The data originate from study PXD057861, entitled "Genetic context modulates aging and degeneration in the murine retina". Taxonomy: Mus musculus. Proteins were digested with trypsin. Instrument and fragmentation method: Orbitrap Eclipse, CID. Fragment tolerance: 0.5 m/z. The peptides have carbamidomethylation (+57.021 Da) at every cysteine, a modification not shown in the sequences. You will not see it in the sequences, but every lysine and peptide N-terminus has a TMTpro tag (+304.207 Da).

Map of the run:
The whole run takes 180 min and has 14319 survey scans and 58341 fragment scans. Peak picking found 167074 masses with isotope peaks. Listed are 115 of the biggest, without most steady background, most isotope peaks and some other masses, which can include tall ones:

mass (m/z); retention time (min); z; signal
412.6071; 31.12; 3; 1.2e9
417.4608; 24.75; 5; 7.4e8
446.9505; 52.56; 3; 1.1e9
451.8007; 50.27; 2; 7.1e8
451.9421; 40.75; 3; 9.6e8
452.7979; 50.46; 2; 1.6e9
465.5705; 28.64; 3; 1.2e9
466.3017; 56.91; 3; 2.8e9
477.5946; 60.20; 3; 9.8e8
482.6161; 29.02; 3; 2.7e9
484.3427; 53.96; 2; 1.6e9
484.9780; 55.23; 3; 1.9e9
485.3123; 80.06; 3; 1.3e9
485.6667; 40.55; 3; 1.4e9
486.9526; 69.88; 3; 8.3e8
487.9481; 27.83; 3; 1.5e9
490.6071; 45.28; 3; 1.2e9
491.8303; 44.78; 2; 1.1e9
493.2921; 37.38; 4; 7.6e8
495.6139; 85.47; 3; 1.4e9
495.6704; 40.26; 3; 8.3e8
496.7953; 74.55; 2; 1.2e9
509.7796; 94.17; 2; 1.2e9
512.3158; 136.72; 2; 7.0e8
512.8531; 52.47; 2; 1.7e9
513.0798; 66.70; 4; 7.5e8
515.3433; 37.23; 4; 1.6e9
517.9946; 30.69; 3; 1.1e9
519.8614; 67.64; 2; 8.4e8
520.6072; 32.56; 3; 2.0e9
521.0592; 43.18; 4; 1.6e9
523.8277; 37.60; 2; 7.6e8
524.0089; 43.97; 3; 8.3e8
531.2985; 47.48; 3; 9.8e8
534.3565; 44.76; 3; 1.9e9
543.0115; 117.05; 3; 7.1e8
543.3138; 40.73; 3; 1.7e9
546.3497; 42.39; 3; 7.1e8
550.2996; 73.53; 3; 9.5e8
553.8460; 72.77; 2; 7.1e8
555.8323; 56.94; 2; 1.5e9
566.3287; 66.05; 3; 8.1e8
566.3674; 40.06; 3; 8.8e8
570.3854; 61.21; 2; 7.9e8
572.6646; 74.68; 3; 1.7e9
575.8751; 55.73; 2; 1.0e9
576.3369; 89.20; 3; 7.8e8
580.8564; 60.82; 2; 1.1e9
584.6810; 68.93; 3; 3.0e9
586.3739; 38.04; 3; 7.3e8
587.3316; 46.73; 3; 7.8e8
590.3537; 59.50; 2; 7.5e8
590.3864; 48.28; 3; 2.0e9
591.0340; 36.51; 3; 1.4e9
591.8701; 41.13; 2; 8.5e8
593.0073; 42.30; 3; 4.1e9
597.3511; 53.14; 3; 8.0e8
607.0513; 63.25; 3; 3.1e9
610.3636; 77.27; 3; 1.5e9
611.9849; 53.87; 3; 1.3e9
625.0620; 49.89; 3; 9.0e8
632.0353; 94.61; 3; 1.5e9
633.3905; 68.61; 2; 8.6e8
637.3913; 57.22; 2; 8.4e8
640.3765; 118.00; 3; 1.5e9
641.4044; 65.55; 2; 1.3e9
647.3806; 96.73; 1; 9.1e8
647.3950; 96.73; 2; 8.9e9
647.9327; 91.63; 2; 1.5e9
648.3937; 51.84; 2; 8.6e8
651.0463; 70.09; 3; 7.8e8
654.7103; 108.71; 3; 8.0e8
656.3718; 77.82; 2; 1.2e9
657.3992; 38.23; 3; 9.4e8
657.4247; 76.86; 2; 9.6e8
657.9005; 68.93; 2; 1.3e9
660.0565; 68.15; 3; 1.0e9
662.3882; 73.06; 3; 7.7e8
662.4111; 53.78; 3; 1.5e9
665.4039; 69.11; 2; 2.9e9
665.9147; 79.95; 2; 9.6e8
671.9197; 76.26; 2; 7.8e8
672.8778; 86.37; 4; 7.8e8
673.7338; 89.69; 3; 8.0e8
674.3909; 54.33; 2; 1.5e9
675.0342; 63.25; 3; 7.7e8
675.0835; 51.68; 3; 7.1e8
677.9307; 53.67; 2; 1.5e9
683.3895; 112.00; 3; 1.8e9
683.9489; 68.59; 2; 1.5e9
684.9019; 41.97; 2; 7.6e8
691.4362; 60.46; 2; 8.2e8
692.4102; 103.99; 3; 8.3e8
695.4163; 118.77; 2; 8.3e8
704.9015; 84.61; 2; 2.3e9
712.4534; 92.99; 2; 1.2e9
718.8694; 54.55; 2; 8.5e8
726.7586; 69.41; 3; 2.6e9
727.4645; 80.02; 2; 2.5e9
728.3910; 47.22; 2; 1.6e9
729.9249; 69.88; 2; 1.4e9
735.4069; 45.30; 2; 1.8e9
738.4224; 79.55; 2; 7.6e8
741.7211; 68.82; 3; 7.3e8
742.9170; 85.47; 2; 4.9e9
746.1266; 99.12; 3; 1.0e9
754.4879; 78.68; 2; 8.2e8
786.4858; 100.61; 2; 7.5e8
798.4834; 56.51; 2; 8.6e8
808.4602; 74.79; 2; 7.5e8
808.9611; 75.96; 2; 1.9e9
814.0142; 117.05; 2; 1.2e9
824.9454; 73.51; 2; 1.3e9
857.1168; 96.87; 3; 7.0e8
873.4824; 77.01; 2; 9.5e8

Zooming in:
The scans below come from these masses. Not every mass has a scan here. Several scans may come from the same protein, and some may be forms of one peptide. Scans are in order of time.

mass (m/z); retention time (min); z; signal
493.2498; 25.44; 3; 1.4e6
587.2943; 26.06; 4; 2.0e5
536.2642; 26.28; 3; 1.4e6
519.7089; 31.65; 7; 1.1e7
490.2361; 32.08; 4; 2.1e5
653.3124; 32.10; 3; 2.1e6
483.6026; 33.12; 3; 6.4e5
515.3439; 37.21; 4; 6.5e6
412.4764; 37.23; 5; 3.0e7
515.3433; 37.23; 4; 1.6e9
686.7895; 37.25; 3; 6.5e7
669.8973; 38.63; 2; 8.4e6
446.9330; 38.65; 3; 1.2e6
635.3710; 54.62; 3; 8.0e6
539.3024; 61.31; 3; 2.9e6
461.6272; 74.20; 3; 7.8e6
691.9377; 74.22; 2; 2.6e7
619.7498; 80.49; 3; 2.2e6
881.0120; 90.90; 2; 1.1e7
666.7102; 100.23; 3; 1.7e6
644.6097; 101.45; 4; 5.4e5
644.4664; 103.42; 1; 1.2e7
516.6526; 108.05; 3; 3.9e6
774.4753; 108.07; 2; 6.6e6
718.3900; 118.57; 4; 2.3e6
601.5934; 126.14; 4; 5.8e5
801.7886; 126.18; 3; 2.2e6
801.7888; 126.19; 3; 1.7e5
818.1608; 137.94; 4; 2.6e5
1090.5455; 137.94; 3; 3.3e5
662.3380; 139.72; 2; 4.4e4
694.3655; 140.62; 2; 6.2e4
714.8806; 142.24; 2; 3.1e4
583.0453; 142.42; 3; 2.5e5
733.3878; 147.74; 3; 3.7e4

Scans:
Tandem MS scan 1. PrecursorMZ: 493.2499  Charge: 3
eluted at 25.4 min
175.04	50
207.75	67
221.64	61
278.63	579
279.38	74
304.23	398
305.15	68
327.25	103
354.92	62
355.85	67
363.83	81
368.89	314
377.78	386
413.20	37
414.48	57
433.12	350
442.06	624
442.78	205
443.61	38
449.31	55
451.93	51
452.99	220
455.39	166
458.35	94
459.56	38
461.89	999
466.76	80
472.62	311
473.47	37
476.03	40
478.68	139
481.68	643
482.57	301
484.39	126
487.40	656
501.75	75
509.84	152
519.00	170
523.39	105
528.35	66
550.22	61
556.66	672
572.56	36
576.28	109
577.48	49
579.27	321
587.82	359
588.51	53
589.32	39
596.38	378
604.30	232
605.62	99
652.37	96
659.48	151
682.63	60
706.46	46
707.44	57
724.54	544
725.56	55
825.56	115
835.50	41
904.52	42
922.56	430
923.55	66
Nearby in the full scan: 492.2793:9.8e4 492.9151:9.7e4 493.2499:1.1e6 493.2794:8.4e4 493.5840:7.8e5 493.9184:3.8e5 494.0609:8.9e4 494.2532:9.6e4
Marked peaks:
461.89  y7^2+
556.66  b2
487.40  precursor-18^3+
442.06  b5^2+
278.63  b2^2+
724.54  y5
922.56  y7
304.23  y2
377.78  b4^2+
596.38  y4
587.82  b7^2+
433.12  y3
452.99  y7-18^2+
519.00  y8^2+
509.84  y8-18^2+
825.56  y6
523.39  b6^2+
327.25  b3^2+
652.37  b8^2+
528.35  a2
923.55  y7 isotope
414.48  a1
725.56  y5 isotope
904.52  y7-18
413.20  y6^2+
Rank 1: HNPTQYEER
Confidence in the match: secure
Lower-ranked matches: none close
Source protein: Integrin-linked kinase-associated serine/threonine phosphatase 2C (Ilkap, Q8R0F6)

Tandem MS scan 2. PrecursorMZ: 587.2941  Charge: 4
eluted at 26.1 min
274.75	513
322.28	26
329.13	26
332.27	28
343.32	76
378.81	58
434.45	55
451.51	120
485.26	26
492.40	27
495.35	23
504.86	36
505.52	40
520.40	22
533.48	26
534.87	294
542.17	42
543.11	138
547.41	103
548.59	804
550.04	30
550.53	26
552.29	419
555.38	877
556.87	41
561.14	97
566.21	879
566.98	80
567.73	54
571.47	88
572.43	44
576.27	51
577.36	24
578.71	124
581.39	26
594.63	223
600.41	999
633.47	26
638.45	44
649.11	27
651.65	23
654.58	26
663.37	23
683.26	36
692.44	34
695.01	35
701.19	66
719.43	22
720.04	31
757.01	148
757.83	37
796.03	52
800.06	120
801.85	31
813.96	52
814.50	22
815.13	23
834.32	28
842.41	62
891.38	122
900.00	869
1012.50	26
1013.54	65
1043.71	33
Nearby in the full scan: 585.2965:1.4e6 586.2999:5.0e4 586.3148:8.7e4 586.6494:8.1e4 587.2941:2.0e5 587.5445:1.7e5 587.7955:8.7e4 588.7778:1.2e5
Marked peaks:
600.41  y14^3+ or b14^3+
900.00  b14^2+ or y14^2+
548.59  y2
274.75  y2^2+ or b2^2+
594.63  y14-18^3+ or b14-18^3+
757.01  b11^2+
543.11  b12^3+
451.51  y1
796.03  y12^2+
649.11  b9^2+
520.40  a2
Rank 1: ENHAGRPDDSENGDPK
Confidence in the match: secure
Lower-ranked matches: none close
Source protein: 480-kDa ankyrinG (Ank3, W6PPR4)

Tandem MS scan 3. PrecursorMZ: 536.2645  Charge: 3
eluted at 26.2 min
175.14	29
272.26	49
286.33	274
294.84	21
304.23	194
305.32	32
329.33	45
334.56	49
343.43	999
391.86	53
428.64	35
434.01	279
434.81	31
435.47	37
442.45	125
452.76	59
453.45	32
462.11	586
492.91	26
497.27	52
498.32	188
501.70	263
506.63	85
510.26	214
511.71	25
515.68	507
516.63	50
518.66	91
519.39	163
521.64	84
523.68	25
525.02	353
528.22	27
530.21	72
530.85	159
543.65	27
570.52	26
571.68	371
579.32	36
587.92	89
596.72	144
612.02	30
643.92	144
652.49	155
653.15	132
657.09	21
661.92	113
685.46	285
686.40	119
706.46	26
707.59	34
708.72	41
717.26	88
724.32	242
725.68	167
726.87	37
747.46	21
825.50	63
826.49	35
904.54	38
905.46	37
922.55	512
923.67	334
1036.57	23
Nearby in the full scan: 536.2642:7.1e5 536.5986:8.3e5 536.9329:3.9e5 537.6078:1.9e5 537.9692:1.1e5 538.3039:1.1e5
Relative to scan 1, this peptide measures about 129.04 Da heavier. The peaks in common include that scan's y2, y5, y6, y7, y7^2+ and y8^2+. Shifted by that mass, divided by the ion's charge: that scan's b2 to 685.46 (b3 here), b2^2+ to 343.43 (b3^2+ here), b4^2+ to 442.45 (b5^2+ here), b5^2+ to 506.63 (b6^2+ here), b7^2+ to 652.49 (b8^2+ here).
Marked peaks:
343.43  b3^2+
462.11  y7^2+
922.55  y7
571.68  b2
923.67  y7 isotope
685.46  b3
286.33  b2^2+ or y2-18
724.32  y5
304.23  y2
652.49  b8^2+
442.45  b5^2+
686.40  b3 isotope
518.66  y8^2+
717.26  b9^2+
506.63  b6^2+
825.50  y6
904.54  y7-18
826.49  y6 isotope
175.14  y1
706.46  y5-18
1036.57  y8
Rank 1: EHNPTQYEER
Confidence in the match: secure
Lower-ranked matches: none close
Source protein: Integrin-linked kinase-associated serine/threonine phosphatase 2C (Ilkap, Q8R0F6)

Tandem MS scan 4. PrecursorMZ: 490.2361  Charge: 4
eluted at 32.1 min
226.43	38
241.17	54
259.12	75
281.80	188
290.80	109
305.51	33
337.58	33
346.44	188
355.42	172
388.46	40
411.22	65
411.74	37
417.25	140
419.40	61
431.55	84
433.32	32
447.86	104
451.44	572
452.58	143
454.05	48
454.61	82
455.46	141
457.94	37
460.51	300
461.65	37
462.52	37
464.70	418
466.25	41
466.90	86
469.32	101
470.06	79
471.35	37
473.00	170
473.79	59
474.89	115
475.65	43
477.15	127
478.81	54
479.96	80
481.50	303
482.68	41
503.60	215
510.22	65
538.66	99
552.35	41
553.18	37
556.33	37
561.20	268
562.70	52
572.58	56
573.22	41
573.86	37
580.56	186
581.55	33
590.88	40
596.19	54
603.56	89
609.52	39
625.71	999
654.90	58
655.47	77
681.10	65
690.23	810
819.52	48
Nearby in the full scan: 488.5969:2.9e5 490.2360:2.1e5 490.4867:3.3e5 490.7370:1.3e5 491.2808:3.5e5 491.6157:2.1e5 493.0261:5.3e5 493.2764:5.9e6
Marked peaks:
625.71  b8^2+
690.23  b9^2+
451.44  y1
561.20  b7^2+
580.56  y2
355.42  y3^2+
452.58  y1 isotope
290.80  y2^2+
510.22  b6^2+
581.55  y2 isotope
Rank 1: HNMCGDTEEEK
Confidence in the match: secure
Lower-ranked matches: none close
Source protein: Glutathione S-transferase Mu 5 (Gstm5, P48774)

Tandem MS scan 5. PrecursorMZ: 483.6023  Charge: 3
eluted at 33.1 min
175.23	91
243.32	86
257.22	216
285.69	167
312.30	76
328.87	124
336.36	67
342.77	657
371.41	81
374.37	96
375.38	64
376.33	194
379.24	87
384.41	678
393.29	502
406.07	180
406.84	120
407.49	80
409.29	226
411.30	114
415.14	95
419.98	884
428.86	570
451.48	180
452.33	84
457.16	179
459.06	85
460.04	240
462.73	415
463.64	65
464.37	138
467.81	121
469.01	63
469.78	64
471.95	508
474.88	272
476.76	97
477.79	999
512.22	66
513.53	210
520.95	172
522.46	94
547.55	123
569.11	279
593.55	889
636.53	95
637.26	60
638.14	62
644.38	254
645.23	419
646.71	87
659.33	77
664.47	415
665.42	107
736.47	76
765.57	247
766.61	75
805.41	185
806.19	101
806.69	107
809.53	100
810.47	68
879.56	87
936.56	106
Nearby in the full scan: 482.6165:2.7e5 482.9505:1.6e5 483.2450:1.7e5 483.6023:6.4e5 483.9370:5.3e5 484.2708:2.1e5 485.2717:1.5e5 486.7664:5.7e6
Marked peaks:
477.79  precursor-18^3+
593.55  y5 or b9-18^2+
419.98  b6-18^2+
384.41  b5-18^2+
342.77  b4^2+
428.86  b6^2+
393.29  b5^2+
664.47  y6
765.57  y7
460.04  y9-18^2+
409.29  y3
257.22  b2^2+
513.53  b2
376.33  b1
520.95  b8^2+
285.69  b3^2+
665.42  y6 isotope
936.56  y9
175.23  y1
879.56  y8
766.61  y7 isotope
638.14  b10^2+
Rank 1: AHGNTALAYAR
Confidence in the match: secure
Lower-ranked matches: none close
Source protein: Arf-GAP with GTPase, ANK repeat and PH domain-containing protein 1 (Agap1, Q8BXK8)

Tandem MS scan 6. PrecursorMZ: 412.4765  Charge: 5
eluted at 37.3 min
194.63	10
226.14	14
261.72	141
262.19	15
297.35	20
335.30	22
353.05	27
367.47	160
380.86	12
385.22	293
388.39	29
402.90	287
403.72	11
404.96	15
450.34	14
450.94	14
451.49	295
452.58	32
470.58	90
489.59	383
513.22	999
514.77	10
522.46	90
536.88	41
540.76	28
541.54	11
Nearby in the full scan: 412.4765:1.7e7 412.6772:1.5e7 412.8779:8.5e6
Marked peaks:
513.22  b7^3+
489.59  b6^3+
451.49  y1
261.72  y2^2+
522.46  y2
470.58  b5^3+
536.88  b8^3+
452.58  y1 isotope
Rank 1: AKKPAGAAK
Confidence in the match: probable
Lower-ranked matches: none close
Source protein: Histone H1.4 (H1-4, P43274) (or a close relative)

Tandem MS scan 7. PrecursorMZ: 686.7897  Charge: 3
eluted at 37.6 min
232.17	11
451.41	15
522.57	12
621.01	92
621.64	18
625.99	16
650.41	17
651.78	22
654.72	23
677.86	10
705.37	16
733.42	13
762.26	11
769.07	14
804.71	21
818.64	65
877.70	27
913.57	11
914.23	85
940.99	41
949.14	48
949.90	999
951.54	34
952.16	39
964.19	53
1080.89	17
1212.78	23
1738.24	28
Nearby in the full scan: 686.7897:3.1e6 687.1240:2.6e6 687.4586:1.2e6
Marked peaks:
621.01  b3^2+
818.64  y6
1212.78  a3
804.71  b8^2+
650.41  y4
451.41  y1
Rank 1: AKKPAGAAK
Confidence in the match: probable
Lower-ranked matches: none close
Source protein: Histone H1.4 (H1-4, P43274) (or a close relative)

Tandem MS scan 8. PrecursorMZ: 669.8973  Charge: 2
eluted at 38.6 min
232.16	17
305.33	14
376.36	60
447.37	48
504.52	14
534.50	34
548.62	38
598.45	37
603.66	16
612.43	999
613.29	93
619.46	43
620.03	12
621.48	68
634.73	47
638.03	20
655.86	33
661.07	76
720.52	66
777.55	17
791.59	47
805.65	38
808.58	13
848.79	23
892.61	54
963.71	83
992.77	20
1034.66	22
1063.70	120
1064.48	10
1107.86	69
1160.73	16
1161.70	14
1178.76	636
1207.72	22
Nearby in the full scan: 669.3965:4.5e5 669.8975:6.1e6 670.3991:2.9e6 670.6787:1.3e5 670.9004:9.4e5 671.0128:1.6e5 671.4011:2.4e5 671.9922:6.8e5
Marked peaks:
612.43  b7^2+
963.71  y7
661.07  precursor-18^2+
720.52  b5
376.36  b1
892.61  y6
447.37  b2
791.59  b6
619.46  y3
548.62  y2
805.65  y5
534.50  b3
Rank 1: AASGEAKP
Confidence in the match: secure
Lower-ranked matches: none close
Source protein: Histone H1.4 (H1-4, P43274) (or a close relative)

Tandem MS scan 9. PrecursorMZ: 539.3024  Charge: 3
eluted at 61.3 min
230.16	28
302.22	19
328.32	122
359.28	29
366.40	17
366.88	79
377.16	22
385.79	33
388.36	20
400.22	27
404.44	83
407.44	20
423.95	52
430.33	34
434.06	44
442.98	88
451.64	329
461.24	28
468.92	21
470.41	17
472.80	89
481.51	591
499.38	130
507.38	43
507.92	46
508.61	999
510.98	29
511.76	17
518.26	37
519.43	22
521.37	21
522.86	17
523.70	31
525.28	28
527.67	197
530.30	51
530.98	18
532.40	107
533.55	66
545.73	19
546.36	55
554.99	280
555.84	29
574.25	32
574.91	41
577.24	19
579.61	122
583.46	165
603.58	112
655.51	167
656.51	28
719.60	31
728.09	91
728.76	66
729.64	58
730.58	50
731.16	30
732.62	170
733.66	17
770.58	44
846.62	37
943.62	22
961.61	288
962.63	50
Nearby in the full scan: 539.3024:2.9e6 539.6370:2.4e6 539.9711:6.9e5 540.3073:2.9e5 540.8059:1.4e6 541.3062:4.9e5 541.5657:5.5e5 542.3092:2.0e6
Marked peaks:
508.61  y2
481.51  b6^2+
451.64  y1
961.61  b6
554.99  b7^2+
732.62  b4
655.51  y3
583.46  b8^2+
328.32  y3^2+
603.58  b3
532.40  b2
442.98  y5^2+
404.44  b1
366.88  b4^2+
423.95  b5^2+
962.63  b6 isotope
770.58  y4
507.38  y6^2+
846.62  b5
385.79  y4^2+
656.51  y3 isotope
943.62  b6-18
733.66  b4 isotope
Rank 1: VQAENDFGK
Confidence in the match: secure
Lower-ranked matches: none close
Source protein: Neurofascin (Nfasc, Q810U3)

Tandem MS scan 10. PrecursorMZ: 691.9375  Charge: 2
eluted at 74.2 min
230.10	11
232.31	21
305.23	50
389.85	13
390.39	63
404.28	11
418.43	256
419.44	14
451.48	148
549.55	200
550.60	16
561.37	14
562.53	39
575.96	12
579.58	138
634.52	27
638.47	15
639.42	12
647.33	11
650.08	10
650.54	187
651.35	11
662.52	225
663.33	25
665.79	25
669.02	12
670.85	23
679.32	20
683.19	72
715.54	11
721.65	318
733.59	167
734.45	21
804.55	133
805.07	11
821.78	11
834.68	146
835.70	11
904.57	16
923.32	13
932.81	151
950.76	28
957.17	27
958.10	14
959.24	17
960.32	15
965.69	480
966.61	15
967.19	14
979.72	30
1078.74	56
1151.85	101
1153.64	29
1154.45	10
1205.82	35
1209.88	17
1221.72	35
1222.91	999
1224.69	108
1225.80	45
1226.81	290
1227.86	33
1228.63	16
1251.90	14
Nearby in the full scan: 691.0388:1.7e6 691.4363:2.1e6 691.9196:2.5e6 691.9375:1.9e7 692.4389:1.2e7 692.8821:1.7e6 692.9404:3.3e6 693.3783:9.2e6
Marked peaks:
965.69  y6
721.65  y4
418.43  b1
662.52  b3
549.55  b2
650.54  y3
733.59  b4
932.81  b6
451.48  y1
834.68  y5
579.58  y2
804.55  b5
683.19  precursor-18^2+
390.39  a1
562.53  y2-17
634.52  a3
663.33  b3 isotope
734.45  b4 isotope
550.60  b2 isotope
966.61  y6 isotope
419.44  b1 isotope
651.35  y3 isotope
835.70  y5 isotope
Rank 1: IMIAAQK
Confidence in the match: secure
Lower-ranked matches: none close
Source protein: Cytochrome c oxidase subunit 5B, mitochondrial (Cox5b, P19536)

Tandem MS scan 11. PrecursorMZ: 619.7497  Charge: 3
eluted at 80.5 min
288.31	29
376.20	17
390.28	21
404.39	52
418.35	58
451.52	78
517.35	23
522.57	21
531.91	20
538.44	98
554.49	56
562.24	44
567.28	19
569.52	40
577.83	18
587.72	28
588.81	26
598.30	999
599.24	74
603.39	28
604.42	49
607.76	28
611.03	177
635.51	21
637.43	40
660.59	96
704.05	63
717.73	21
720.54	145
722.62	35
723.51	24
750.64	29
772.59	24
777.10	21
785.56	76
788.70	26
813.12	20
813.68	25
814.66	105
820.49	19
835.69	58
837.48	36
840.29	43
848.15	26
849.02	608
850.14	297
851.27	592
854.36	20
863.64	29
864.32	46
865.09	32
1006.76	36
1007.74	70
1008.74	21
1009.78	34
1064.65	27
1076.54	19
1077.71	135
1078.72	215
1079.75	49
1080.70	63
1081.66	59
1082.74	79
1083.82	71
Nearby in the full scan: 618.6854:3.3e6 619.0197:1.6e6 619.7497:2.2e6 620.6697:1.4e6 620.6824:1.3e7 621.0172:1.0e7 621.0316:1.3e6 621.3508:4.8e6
Marked peaks:
611.03  b6^2+
720.54  y8^2+
538.44  y2
660.59  b7^2+
451.52  y1
704.05  b8^2+
418.35  b1
554.49  b5^2+
637.43  y3
837.48  y5
750.64  y4
635.51  y6^2+
390.28  a1
Rank 1: LGLKSLVSK
Confidence in the match: probable
Lower-ranked matches: none close
Source protein: Histone H1.4 (H1-4, P43274) (or a close relative)

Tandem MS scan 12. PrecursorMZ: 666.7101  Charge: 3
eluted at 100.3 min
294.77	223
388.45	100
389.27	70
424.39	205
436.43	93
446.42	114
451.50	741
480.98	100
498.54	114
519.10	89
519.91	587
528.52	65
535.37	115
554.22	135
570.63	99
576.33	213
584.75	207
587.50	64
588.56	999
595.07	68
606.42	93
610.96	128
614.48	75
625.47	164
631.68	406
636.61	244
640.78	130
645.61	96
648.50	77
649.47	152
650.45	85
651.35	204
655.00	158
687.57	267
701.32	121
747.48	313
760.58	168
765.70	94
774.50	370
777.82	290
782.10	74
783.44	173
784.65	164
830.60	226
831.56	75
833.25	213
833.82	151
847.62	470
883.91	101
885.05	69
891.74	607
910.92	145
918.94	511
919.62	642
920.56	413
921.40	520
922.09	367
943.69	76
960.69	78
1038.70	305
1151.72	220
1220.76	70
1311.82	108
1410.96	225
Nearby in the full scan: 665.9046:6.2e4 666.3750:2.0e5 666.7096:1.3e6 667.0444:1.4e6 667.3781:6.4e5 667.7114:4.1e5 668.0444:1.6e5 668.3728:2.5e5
Marked peaks:
588.56  y2
451.50  y1
891.74  b5
519.91  b6^2+
847.62  y4
774.50  b10^2+
1038.70  b6
687.57  y3
636.61  a3
830.60  y4-17
1410.96  b9
294.77  y2^2+
1151.72  b7
424.39  y4^2+
535.37  b2
446.42  b5^2+
1311.82  b8
480.98  y5^2+
765.70  b10-18^2+
436.43  b1
960.69  y5
943.69  y5-17
831.56  y4-17 isotope
782.10  y10^2+
Rank 1: MVEINFLCVHK
Confidence in the match: secure
Lower-ranked matches: none close
Source protein: Glycylpeptide N-tetradecanoyltransferase 1 (Nmt1, O70310) (or a close relative)

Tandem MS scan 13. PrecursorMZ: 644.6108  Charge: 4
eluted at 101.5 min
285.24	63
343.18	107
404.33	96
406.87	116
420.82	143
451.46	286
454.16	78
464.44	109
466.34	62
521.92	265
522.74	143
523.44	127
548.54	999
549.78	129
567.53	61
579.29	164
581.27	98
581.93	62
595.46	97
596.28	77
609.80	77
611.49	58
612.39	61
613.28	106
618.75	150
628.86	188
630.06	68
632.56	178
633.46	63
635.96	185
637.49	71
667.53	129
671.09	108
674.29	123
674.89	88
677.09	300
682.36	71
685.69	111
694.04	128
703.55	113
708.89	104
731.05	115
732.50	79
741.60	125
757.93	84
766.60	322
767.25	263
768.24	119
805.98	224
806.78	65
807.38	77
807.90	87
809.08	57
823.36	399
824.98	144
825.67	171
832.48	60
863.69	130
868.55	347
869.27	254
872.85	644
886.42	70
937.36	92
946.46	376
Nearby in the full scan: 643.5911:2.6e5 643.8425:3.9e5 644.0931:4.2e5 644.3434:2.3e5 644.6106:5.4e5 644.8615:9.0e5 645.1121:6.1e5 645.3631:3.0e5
Marked peaks:
548.54  y2
872.85  b13^2+
823.36  b12^2+
946.46  b14^2+
868.55  y12^2+
766.60  b11^2+
451.46  y1
521.92  b7^2+
824.98  y11^2+
420.82  b5^2+
694.04  y9^2+
703.55  b4
464.44  b6^2+
708.89  b10^2+
595.46  b8^2+
404.33  b1
637.49  y8^2+
466.34  y5^2+
832.48  y4
Rank 1: VLEGHSDFINDLVFHPK
Confidence in the match: secure
Lower-ranked matches: none close
Source protein: Nucleoporin Nup37 (Nup37, Q9CWU9)

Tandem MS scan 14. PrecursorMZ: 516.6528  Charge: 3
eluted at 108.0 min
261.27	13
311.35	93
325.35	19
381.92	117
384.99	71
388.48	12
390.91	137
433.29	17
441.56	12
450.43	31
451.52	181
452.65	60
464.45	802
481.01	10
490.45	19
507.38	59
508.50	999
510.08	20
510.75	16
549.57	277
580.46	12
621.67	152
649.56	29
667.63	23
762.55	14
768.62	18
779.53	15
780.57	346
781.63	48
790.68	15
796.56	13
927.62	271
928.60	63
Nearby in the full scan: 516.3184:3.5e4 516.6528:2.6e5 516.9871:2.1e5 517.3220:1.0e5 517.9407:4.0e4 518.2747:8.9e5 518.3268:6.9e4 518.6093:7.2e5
Marked peaks:
508.50  y2
464.45  b5^2+
780.57  b4
549.57  b7^2+ or y7-18^2+
927.62  b5
451.52  y1
621.67  y3
390.91  b4^2+
381.92  b4-18^2+
311.35  y3^2+
384.99  y4^2+
928.60  b5 isotope
452.65  y1 isotope
781.63  b4 isotope
649.56  b3-18
667.63  b3
768.62  y4
Rank 1: QFSLFLGK
Confidence in the match: secure
Lower-ranked matches: none close
Source protein: Glutathione S-transferase Mu 5 (Gstm5, P48774)

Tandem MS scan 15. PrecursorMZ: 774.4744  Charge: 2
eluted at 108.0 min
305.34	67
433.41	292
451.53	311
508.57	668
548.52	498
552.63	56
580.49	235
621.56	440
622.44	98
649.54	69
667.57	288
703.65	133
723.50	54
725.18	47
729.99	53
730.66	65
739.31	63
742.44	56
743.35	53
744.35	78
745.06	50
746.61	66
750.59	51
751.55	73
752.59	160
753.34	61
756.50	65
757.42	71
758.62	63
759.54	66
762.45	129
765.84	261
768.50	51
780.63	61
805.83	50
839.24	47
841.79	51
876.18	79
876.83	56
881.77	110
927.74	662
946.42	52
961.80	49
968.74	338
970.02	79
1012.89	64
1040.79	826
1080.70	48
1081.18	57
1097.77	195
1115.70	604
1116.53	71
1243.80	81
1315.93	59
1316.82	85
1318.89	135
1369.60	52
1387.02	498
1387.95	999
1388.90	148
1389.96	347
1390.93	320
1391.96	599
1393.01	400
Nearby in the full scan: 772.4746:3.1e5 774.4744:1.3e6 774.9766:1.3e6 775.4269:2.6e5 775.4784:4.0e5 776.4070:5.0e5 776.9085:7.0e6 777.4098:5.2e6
The same neutral mass as scan 14, in a different charge state and at about the same time. The peaks in common include that scan's b3, b4, b5, y1, y2, y3 and y4.
Marked peaks:
1040.79  b6
508.57  y2
927.74  b5
1115.70  y7
621.56  y3
968.74  y6
451.53  y1
433.41  b1
667.57  b3
765.84  precursor-18^2+
580.49  b2
1097.77  b7
752.59  a4
762.45  b4-18
881.77  y5
622.44  y3 isotope
751.55  y4-17
1116.53  y7 isotope
649.54  b3-18
780.63  b4
552.63  a2
750.59  y4-18
768.50  y4
1080.70  b7-17
Rank 1: QFSLFLGK
Confidence in the match: secure
Lower-ranked matches: none close
Source protein: Glutathione S-transferase Mu 5 (Gstm5, P48774)

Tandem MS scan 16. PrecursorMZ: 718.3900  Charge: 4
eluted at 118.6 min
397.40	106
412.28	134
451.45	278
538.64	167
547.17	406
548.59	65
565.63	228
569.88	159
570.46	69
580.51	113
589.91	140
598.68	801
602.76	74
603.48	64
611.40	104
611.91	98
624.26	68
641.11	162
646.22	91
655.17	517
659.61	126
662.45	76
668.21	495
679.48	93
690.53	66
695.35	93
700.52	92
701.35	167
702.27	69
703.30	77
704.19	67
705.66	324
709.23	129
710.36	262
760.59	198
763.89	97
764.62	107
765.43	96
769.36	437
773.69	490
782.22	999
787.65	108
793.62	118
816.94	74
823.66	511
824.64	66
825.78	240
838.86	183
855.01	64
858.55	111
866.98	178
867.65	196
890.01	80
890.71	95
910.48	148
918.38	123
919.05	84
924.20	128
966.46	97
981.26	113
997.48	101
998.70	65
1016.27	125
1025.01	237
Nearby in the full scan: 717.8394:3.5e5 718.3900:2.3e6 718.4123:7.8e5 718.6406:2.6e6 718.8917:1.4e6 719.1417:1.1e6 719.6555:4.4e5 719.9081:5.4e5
Marked peaks:
782.22  y11^2+
655.17  b9^2+
823.66  b4
668.21  y9^2+
769.36  b11^2+
547.17  y7^2+ or b2
451.45  y1
825.78  b12^2+
565.63  y2
838.86  y12^2+
924.20  y14^2+
793.62  y4
981.26  y15^2+
679.48  y3
890.01  b13^2+
662.45  y3-17
824.64  b4 isotope
548.59  y2-17
Rank 1: ELYLSNNGIEVIEGLENNNK
Confidence in the match: secure
Lower-ranked matches: none close
Source protein: Protein phosphatase 1 regulatory subunit 7 (Ppp1r7, Q3UM45)

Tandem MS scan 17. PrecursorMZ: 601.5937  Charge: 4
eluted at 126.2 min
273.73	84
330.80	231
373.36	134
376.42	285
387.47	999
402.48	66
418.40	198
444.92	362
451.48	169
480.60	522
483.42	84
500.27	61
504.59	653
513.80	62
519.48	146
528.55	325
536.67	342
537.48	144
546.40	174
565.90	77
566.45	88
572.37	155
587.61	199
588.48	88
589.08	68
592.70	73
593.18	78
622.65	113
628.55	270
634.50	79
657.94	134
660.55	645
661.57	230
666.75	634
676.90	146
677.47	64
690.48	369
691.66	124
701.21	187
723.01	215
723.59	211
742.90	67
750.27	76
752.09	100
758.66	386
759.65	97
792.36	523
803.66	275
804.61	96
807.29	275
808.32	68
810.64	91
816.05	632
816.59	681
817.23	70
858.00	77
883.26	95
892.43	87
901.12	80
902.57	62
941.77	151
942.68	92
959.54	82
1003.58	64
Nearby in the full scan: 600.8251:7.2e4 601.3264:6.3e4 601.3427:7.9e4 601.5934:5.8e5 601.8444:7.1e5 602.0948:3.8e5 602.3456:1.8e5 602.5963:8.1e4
Marked peaks:
504.59  y4
660.55  b3
666.75  y12^2+
816.05  y15^2+
792.36  b12-18^2+
480.60  b6^2+
758.66  y14^2+
690.48  y6
528.55  b2-18
376.42  y3
803.66  y7
661.57  b3 isotope
723.01  y13^2+
418.40  b1
701.21  b10^2+
546.40  b2
941.77  b15-18^2+ or b6-18
691.66  y6 isotope
804.61  y7 isotope
959.54  b6
901.12  b14^2+
402.48  y7^2+
1003.58  y9
902.57  y8
Rank 1: LQNLDALTNLTVLSVQSNR
Confidence in the match: secure
Lower-ranked matches: none close
Source protein: Protein phosphatase 1 regulatory subunit 7 (Ppp1r7, Q3UM45)

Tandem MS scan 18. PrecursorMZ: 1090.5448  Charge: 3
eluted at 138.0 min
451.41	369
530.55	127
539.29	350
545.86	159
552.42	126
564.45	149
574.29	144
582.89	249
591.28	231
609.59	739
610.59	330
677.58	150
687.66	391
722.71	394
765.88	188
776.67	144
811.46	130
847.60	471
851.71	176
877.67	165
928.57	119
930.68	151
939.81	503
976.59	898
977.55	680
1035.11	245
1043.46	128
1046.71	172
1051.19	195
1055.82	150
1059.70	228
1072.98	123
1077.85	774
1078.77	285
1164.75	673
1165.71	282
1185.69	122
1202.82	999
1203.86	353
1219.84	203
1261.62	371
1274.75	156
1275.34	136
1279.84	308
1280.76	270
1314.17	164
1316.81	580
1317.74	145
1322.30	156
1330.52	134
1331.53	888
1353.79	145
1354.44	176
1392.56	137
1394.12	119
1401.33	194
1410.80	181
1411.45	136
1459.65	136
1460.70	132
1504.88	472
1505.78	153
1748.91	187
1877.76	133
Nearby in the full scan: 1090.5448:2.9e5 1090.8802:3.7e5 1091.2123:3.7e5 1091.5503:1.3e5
Marked peaks:
1202.82  b8
976.59  b6
1331.53  b21^2+
1077.85  y7
609.59  y3
977.55  b6 isotope
1164.75  y8
1316.81  b9
939.81  b14^2+
1504.88  b11
847.60  b5
722.71  y4
687.66  b10^2+
451.41  y1
1203.86  b8 isotope
610.59  y3 isotope
1279.84  y9
1078.77  y7 isotope
1165.71  y8 isotope
1280.76  y9 isotope
582.89  y8^2+
1059.70  y7-18
1401.33  b23-18^2+
1748.91  b13
851.71  y5
1274.75  b20^2+
1322.30  b21-18^2+
1505.78  b11 isotope
930.68  b14-18^2+
1317.74  b9 isotope
776.67  b4
552.42  y2
1185.69  b8-17
Rank 1: NEDLAELLNGMDEELDSPEELGTK
Confidence in the match: secure
Lower-ranked matches: none close
Source protein: 480-kDa ankyrinG (Ank3, W6PPR4)

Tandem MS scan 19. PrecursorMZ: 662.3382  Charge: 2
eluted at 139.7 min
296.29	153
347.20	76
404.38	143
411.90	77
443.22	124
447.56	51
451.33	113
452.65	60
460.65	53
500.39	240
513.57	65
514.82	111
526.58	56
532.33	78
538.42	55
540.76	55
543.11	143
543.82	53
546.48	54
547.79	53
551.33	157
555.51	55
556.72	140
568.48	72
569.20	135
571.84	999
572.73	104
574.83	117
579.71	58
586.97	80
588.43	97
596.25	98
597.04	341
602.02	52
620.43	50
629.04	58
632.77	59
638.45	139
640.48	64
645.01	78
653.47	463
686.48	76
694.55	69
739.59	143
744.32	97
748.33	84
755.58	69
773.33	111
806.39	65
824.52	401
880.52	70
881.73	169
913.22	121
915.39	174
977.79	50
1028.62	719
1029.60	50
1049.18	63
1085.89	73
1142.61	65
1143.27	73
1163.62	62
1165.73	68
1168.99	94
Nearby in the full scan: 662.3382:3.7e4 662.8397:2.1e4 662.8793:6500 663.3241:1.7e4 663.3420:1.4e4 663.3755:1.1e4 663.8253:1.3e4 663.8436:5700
Marked peaks:
1028.62  b6
653.47  precursor-18^2+
824.52  b4
500.39  y5
551.33  b2
296.29  y3
404.38  b1
638.45  b3
443.22  y4
773.33  y7
686.48  y6
1142.61  b8
620.43  b3-18
1029.60  b6 isotope
Rank 1: VFSWGFGGY
Confidence in the match: secure
Lower-ranked matches: none close
Source protein: Protein RCC2 (Rcc2, Q8BK67)

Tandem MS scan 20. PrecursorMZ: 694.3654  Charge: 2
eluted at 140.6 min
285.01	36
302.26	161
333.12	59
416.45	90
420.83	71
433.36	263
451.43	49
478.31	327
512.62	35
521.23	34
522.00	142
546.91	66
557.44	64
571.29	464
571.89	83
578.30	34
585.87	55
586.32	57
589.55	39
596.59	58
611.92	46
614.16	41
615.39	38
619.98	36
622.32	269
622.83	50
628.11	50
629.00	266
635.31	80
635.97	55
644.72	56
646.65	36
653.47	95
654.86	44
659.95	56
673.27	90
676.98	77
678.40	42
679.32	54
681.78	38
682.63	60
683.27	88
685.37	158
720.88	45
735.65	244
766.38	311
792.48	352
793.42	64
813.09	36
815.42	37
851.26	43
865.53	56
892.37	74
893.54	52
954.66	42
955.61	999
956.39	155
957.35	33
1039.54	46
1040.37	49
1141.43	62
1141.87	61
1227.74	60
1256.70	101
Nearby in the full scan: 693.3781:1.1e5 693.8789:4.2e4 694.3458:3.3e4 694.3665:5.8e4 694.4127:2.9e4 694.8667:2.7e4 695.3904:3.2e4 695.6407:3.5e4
Marked peaks:
955.61  b6
792.48  b5
766.38  y6
622.32  b3
433.36  y3
735.65  b4
685.37  precursor-18^2+
1256.70  b8
653.47  y5
635.31  y5-18
793.42  b5 isotope
1141.87  b7
865.53  y7
578.30  y4-18
Rank 1: SMVLGYWDI
Confidence in the match: secure
Lower-ranked matches: none close
Source protein: Glutathione S-transferase Mu 5 (Gstm5, P48774)

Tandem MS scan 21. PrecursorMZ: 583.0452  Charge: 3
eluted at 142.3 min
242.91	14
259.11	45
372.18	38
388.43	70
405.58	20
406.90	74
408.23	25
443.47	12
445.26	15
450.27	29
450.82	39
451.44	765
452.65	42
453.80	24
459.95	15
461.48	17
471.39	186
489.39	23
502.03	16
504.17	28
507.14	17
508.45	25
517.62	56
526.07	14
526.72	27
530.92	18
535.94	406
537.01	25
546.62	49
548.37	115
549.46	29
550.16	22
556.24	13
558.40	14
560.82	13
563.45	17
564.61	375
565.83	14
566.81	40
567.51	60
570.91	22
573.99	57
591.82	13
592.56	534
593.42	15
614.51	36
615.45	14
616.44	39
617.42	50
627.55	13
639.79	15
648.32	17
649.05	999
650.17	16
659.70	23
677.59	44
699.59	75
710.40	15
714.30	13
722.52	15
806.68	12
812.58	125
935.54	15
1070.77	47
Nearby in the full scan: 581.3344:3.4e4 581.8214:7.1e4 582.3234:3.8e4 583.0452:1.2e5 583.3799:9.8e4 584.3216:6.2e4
Marked peaks:
649.05  b9^2+
451.44  y1
592.56  b8^2+
535.94  b7^2+
564.61  y2
471.39  b2-18 or b6^2+
812.58  b5
699.59  b4
406.90  b5^2+
1070.77  b7
677.59  y3
489.39  b2
Rank 1: ALPILEELLK
Confidence in the match: secure
Lower-ranked matches: none close
Source protein: Protein O-mannosyl-transferase TMTC3 (Tmtc3, Q8BRH0)

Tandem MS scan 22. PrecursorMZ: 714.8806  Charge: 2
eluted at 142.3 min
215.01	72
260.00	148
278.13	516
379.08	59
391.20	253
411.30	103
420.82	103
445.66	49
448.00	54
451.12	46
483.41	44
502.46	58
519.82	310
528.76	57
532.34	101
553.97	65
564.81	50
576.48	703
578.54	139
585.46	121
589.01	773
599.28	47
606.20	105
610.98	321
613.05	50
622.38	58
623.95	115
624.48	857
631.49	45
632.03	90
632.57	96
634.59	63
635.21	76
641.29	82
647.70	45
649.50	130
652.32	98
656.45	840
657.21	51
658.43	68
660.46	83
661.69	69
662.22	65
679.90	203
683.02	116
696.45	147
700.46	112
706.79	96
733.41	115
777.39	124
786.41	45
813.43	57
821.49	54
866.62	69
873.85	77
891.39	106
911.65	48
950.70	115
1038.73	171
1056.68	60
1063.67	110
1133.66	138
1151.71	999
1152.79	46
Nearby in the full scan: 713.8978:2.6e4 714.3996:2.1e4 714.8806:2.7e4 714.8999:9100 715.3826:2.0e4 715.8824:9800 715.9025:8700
Compared with scan 12, this peptide measures about 569.36 Da lighter. Shared peaks include that scan's b5, b6 and b7. Shifted by that mass: scan 12's y4 to 278.13 (y2 here), y5 to 391.20 (y3 here).
Marked peaks:
1151.71  b7
278.13  y2
391.20  y3
1038.73  b6
260.00  y2-18
1133.66  b7-18
777.39  b4
891.39  b5
652.32  y5
635.21  y5-17
1152.79  b7 isotope
Rank 1: MVEINFLCV
Confidence in the match: secure
Lower-ranked matches: none close
Source protein: Glycylpeptide N-tetradecanoyltransferase 1 (Nmt1, O70310) (or a close relative)

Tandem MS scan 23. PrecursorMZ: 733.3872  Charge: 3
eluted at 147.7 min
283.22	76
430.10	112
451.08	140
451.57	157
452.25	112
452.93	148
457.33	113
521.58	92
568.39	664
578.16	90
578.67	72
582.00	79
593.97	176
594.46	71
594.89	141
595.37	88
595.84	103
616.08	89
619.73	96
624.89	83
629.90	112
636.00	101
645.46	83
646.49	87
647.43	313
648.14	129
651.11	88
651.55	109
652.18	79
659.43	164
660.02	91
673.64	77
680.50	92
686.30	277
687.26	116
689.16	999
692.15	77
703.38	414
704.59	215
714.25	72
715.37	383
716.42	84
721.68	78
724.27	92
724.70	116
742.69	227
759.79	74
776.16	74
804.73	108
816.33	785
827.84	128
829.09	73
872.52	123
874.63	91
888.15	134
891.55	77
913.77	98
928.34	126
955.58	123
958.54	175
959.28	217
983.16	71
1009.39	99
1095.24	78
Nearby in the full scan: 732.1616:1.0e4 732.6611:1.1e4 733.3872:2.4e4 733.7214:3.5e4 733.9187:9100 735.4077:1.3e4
Marked peaks:
816.33  b12^2+
568.39  y5
703.38  b4
715.37  y6
686.30  b10^2+ or b4-17
742.69  b11^2+
958.54  b15^2+
1009.39  b16^2+
913.77  b6
578.16  b8^2+
716.42  y6 isotope
283.22  y2
Rank 1: AQAQPIQLTDLFPGMTY
Confidence in the match: probable
Lower-ranked matches: none close
Source protein: Neurofascin (Nfasc, Q810U3)

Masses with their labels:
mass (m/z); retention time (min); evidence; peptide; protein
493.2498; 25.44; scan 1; HNPTQYEER; Ilkap
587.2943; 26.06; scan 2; ENHAGRPDDSENGDPK; Ank3
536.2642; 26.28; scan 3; EHNPTQYEER; Ilkap
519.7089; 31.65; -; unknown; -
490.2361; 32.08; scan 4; HNMCGDTEEEK; Gstm5
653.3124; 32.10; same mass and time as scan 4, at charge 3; HNMCGDTEEEK; Gstm5
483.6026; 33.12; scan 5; AHGNTALAYAR; Agap1
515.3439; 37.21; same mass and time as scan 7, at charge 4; AKKPAGAAK; H1-4 (or a close relative)
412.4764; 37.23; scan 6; AKKPAGAAK; H1-4 (or a close relative)
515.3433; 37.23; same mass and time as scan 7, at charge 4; AKKPAGAAK; H1-4 (or a close relative)
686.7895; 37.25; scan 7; AKKPAGAAK; H1-4 (or a close relative)
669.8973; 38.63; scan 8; AASGEAKP; H1-4 (or a close relative)
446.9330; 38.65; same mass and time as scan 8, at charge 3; AASGEAKP; H1-4 (or a close relative)
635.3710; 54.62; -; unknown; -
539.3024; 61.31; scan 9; VQAENDFGK; Nfasc
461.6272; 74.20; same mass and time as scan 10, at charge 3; IMIAAQK; Cox5b
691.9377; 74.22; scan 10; IMIAAQK; Cox5b
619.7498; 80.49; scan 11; LGLKSLVSK; H1-4 (or a close relative)
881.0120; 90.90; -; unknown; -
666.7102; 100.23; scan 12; MVEINFLCVHK; Nmt1 (or a close relative)
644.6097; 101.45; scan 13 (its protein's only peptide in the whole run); VLEGHSDFINDLVFHPK; Nup37 (rests on one peptide)
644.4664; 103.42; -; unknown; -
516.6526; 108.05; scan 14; QFSLFLGK; Gstm5
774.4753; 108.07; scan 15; QFSLFLGK; Gstm5
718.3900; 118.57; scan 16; ELYLSNNGIEVIEGLENNNK; Ppp1r7
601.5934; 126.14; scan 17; LQNLDALTNLTVLSVQSNR; Ppp1r7
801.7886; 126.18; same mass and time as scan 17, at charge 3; LQNLDALTNLTVLSVQSNR; Ppp1r7
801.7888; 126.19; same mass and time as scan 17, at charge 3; LQNLDALTNLTVLSVQSNR; Ppp1r7
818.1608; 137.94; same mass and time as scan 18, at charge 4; NEDLAELLNGMDEELDSPEELGTK; Ank3
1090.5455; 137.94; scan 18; NEDLAELLNGMDEELDSPEELGTK; Ank3
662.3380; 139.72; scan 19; VFSWGFGGY; Rcc2
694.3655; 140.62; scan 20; SMVLGYWDI; Gstm5
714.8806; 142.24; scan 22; MVEINFLCV; Nmt1 (or a close relative)
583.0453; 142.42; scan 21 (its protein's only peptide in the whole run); ALPILEELLK; Tmtc3 (rests on one peptide)
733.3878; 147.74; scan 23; AQAQPIQLTDLFPGMTY; Nfasc

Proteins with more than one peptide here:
- Scans 1 and 3: 2 peptides of Integrin-linked kinase-associated serine/threonine phosphatase 2C (Ilkap, Q8R0F6). These scans cover residues 259-268 of its 392 residues.
- Scans 2 and 18: 2 peptides of 480-kDa ankyrinG (Ank3, W6PPR4). These scans cover residues 1097-1120 and 2869-2884 of its 4332 residues.
- Scans 4, 14, 15 and 20: 3 peptides of Glutathione S-transferase Mu 5 (Gstm5, P48774). These scans cover residues 5-13, 87-97 and 140-147 of its 224 residues.
- Scans 6, 7, 8 and 11: 3 peptides of Histone H1.4 (H1-4, P43274). These scans cover residues 82-90, 111-118 and 128-136 of its 219 residues. Each could also come from a close relative.
- Scans 9 and 23: 2 peptides of Neurofascin (Nfasc, Q810U3). These scans cover residues 801-809 and 1057-1073 of its 1240 residues.
- Scans 12 and 22: 2 peptides of Glycylpeptide N-tetradecanoyltransferase 1 (Nmt1, O70310). These scans cover residues 242-252 of its 496 residues. Each could also come from a close relative.
- Scans 16 and 17: 2 peptides of Protein phosphatase 1 regulatory subunit 7 (Ppp1r7, Q3UM45). These scans cover residues 224-242 and 257-276 of its 361 residues.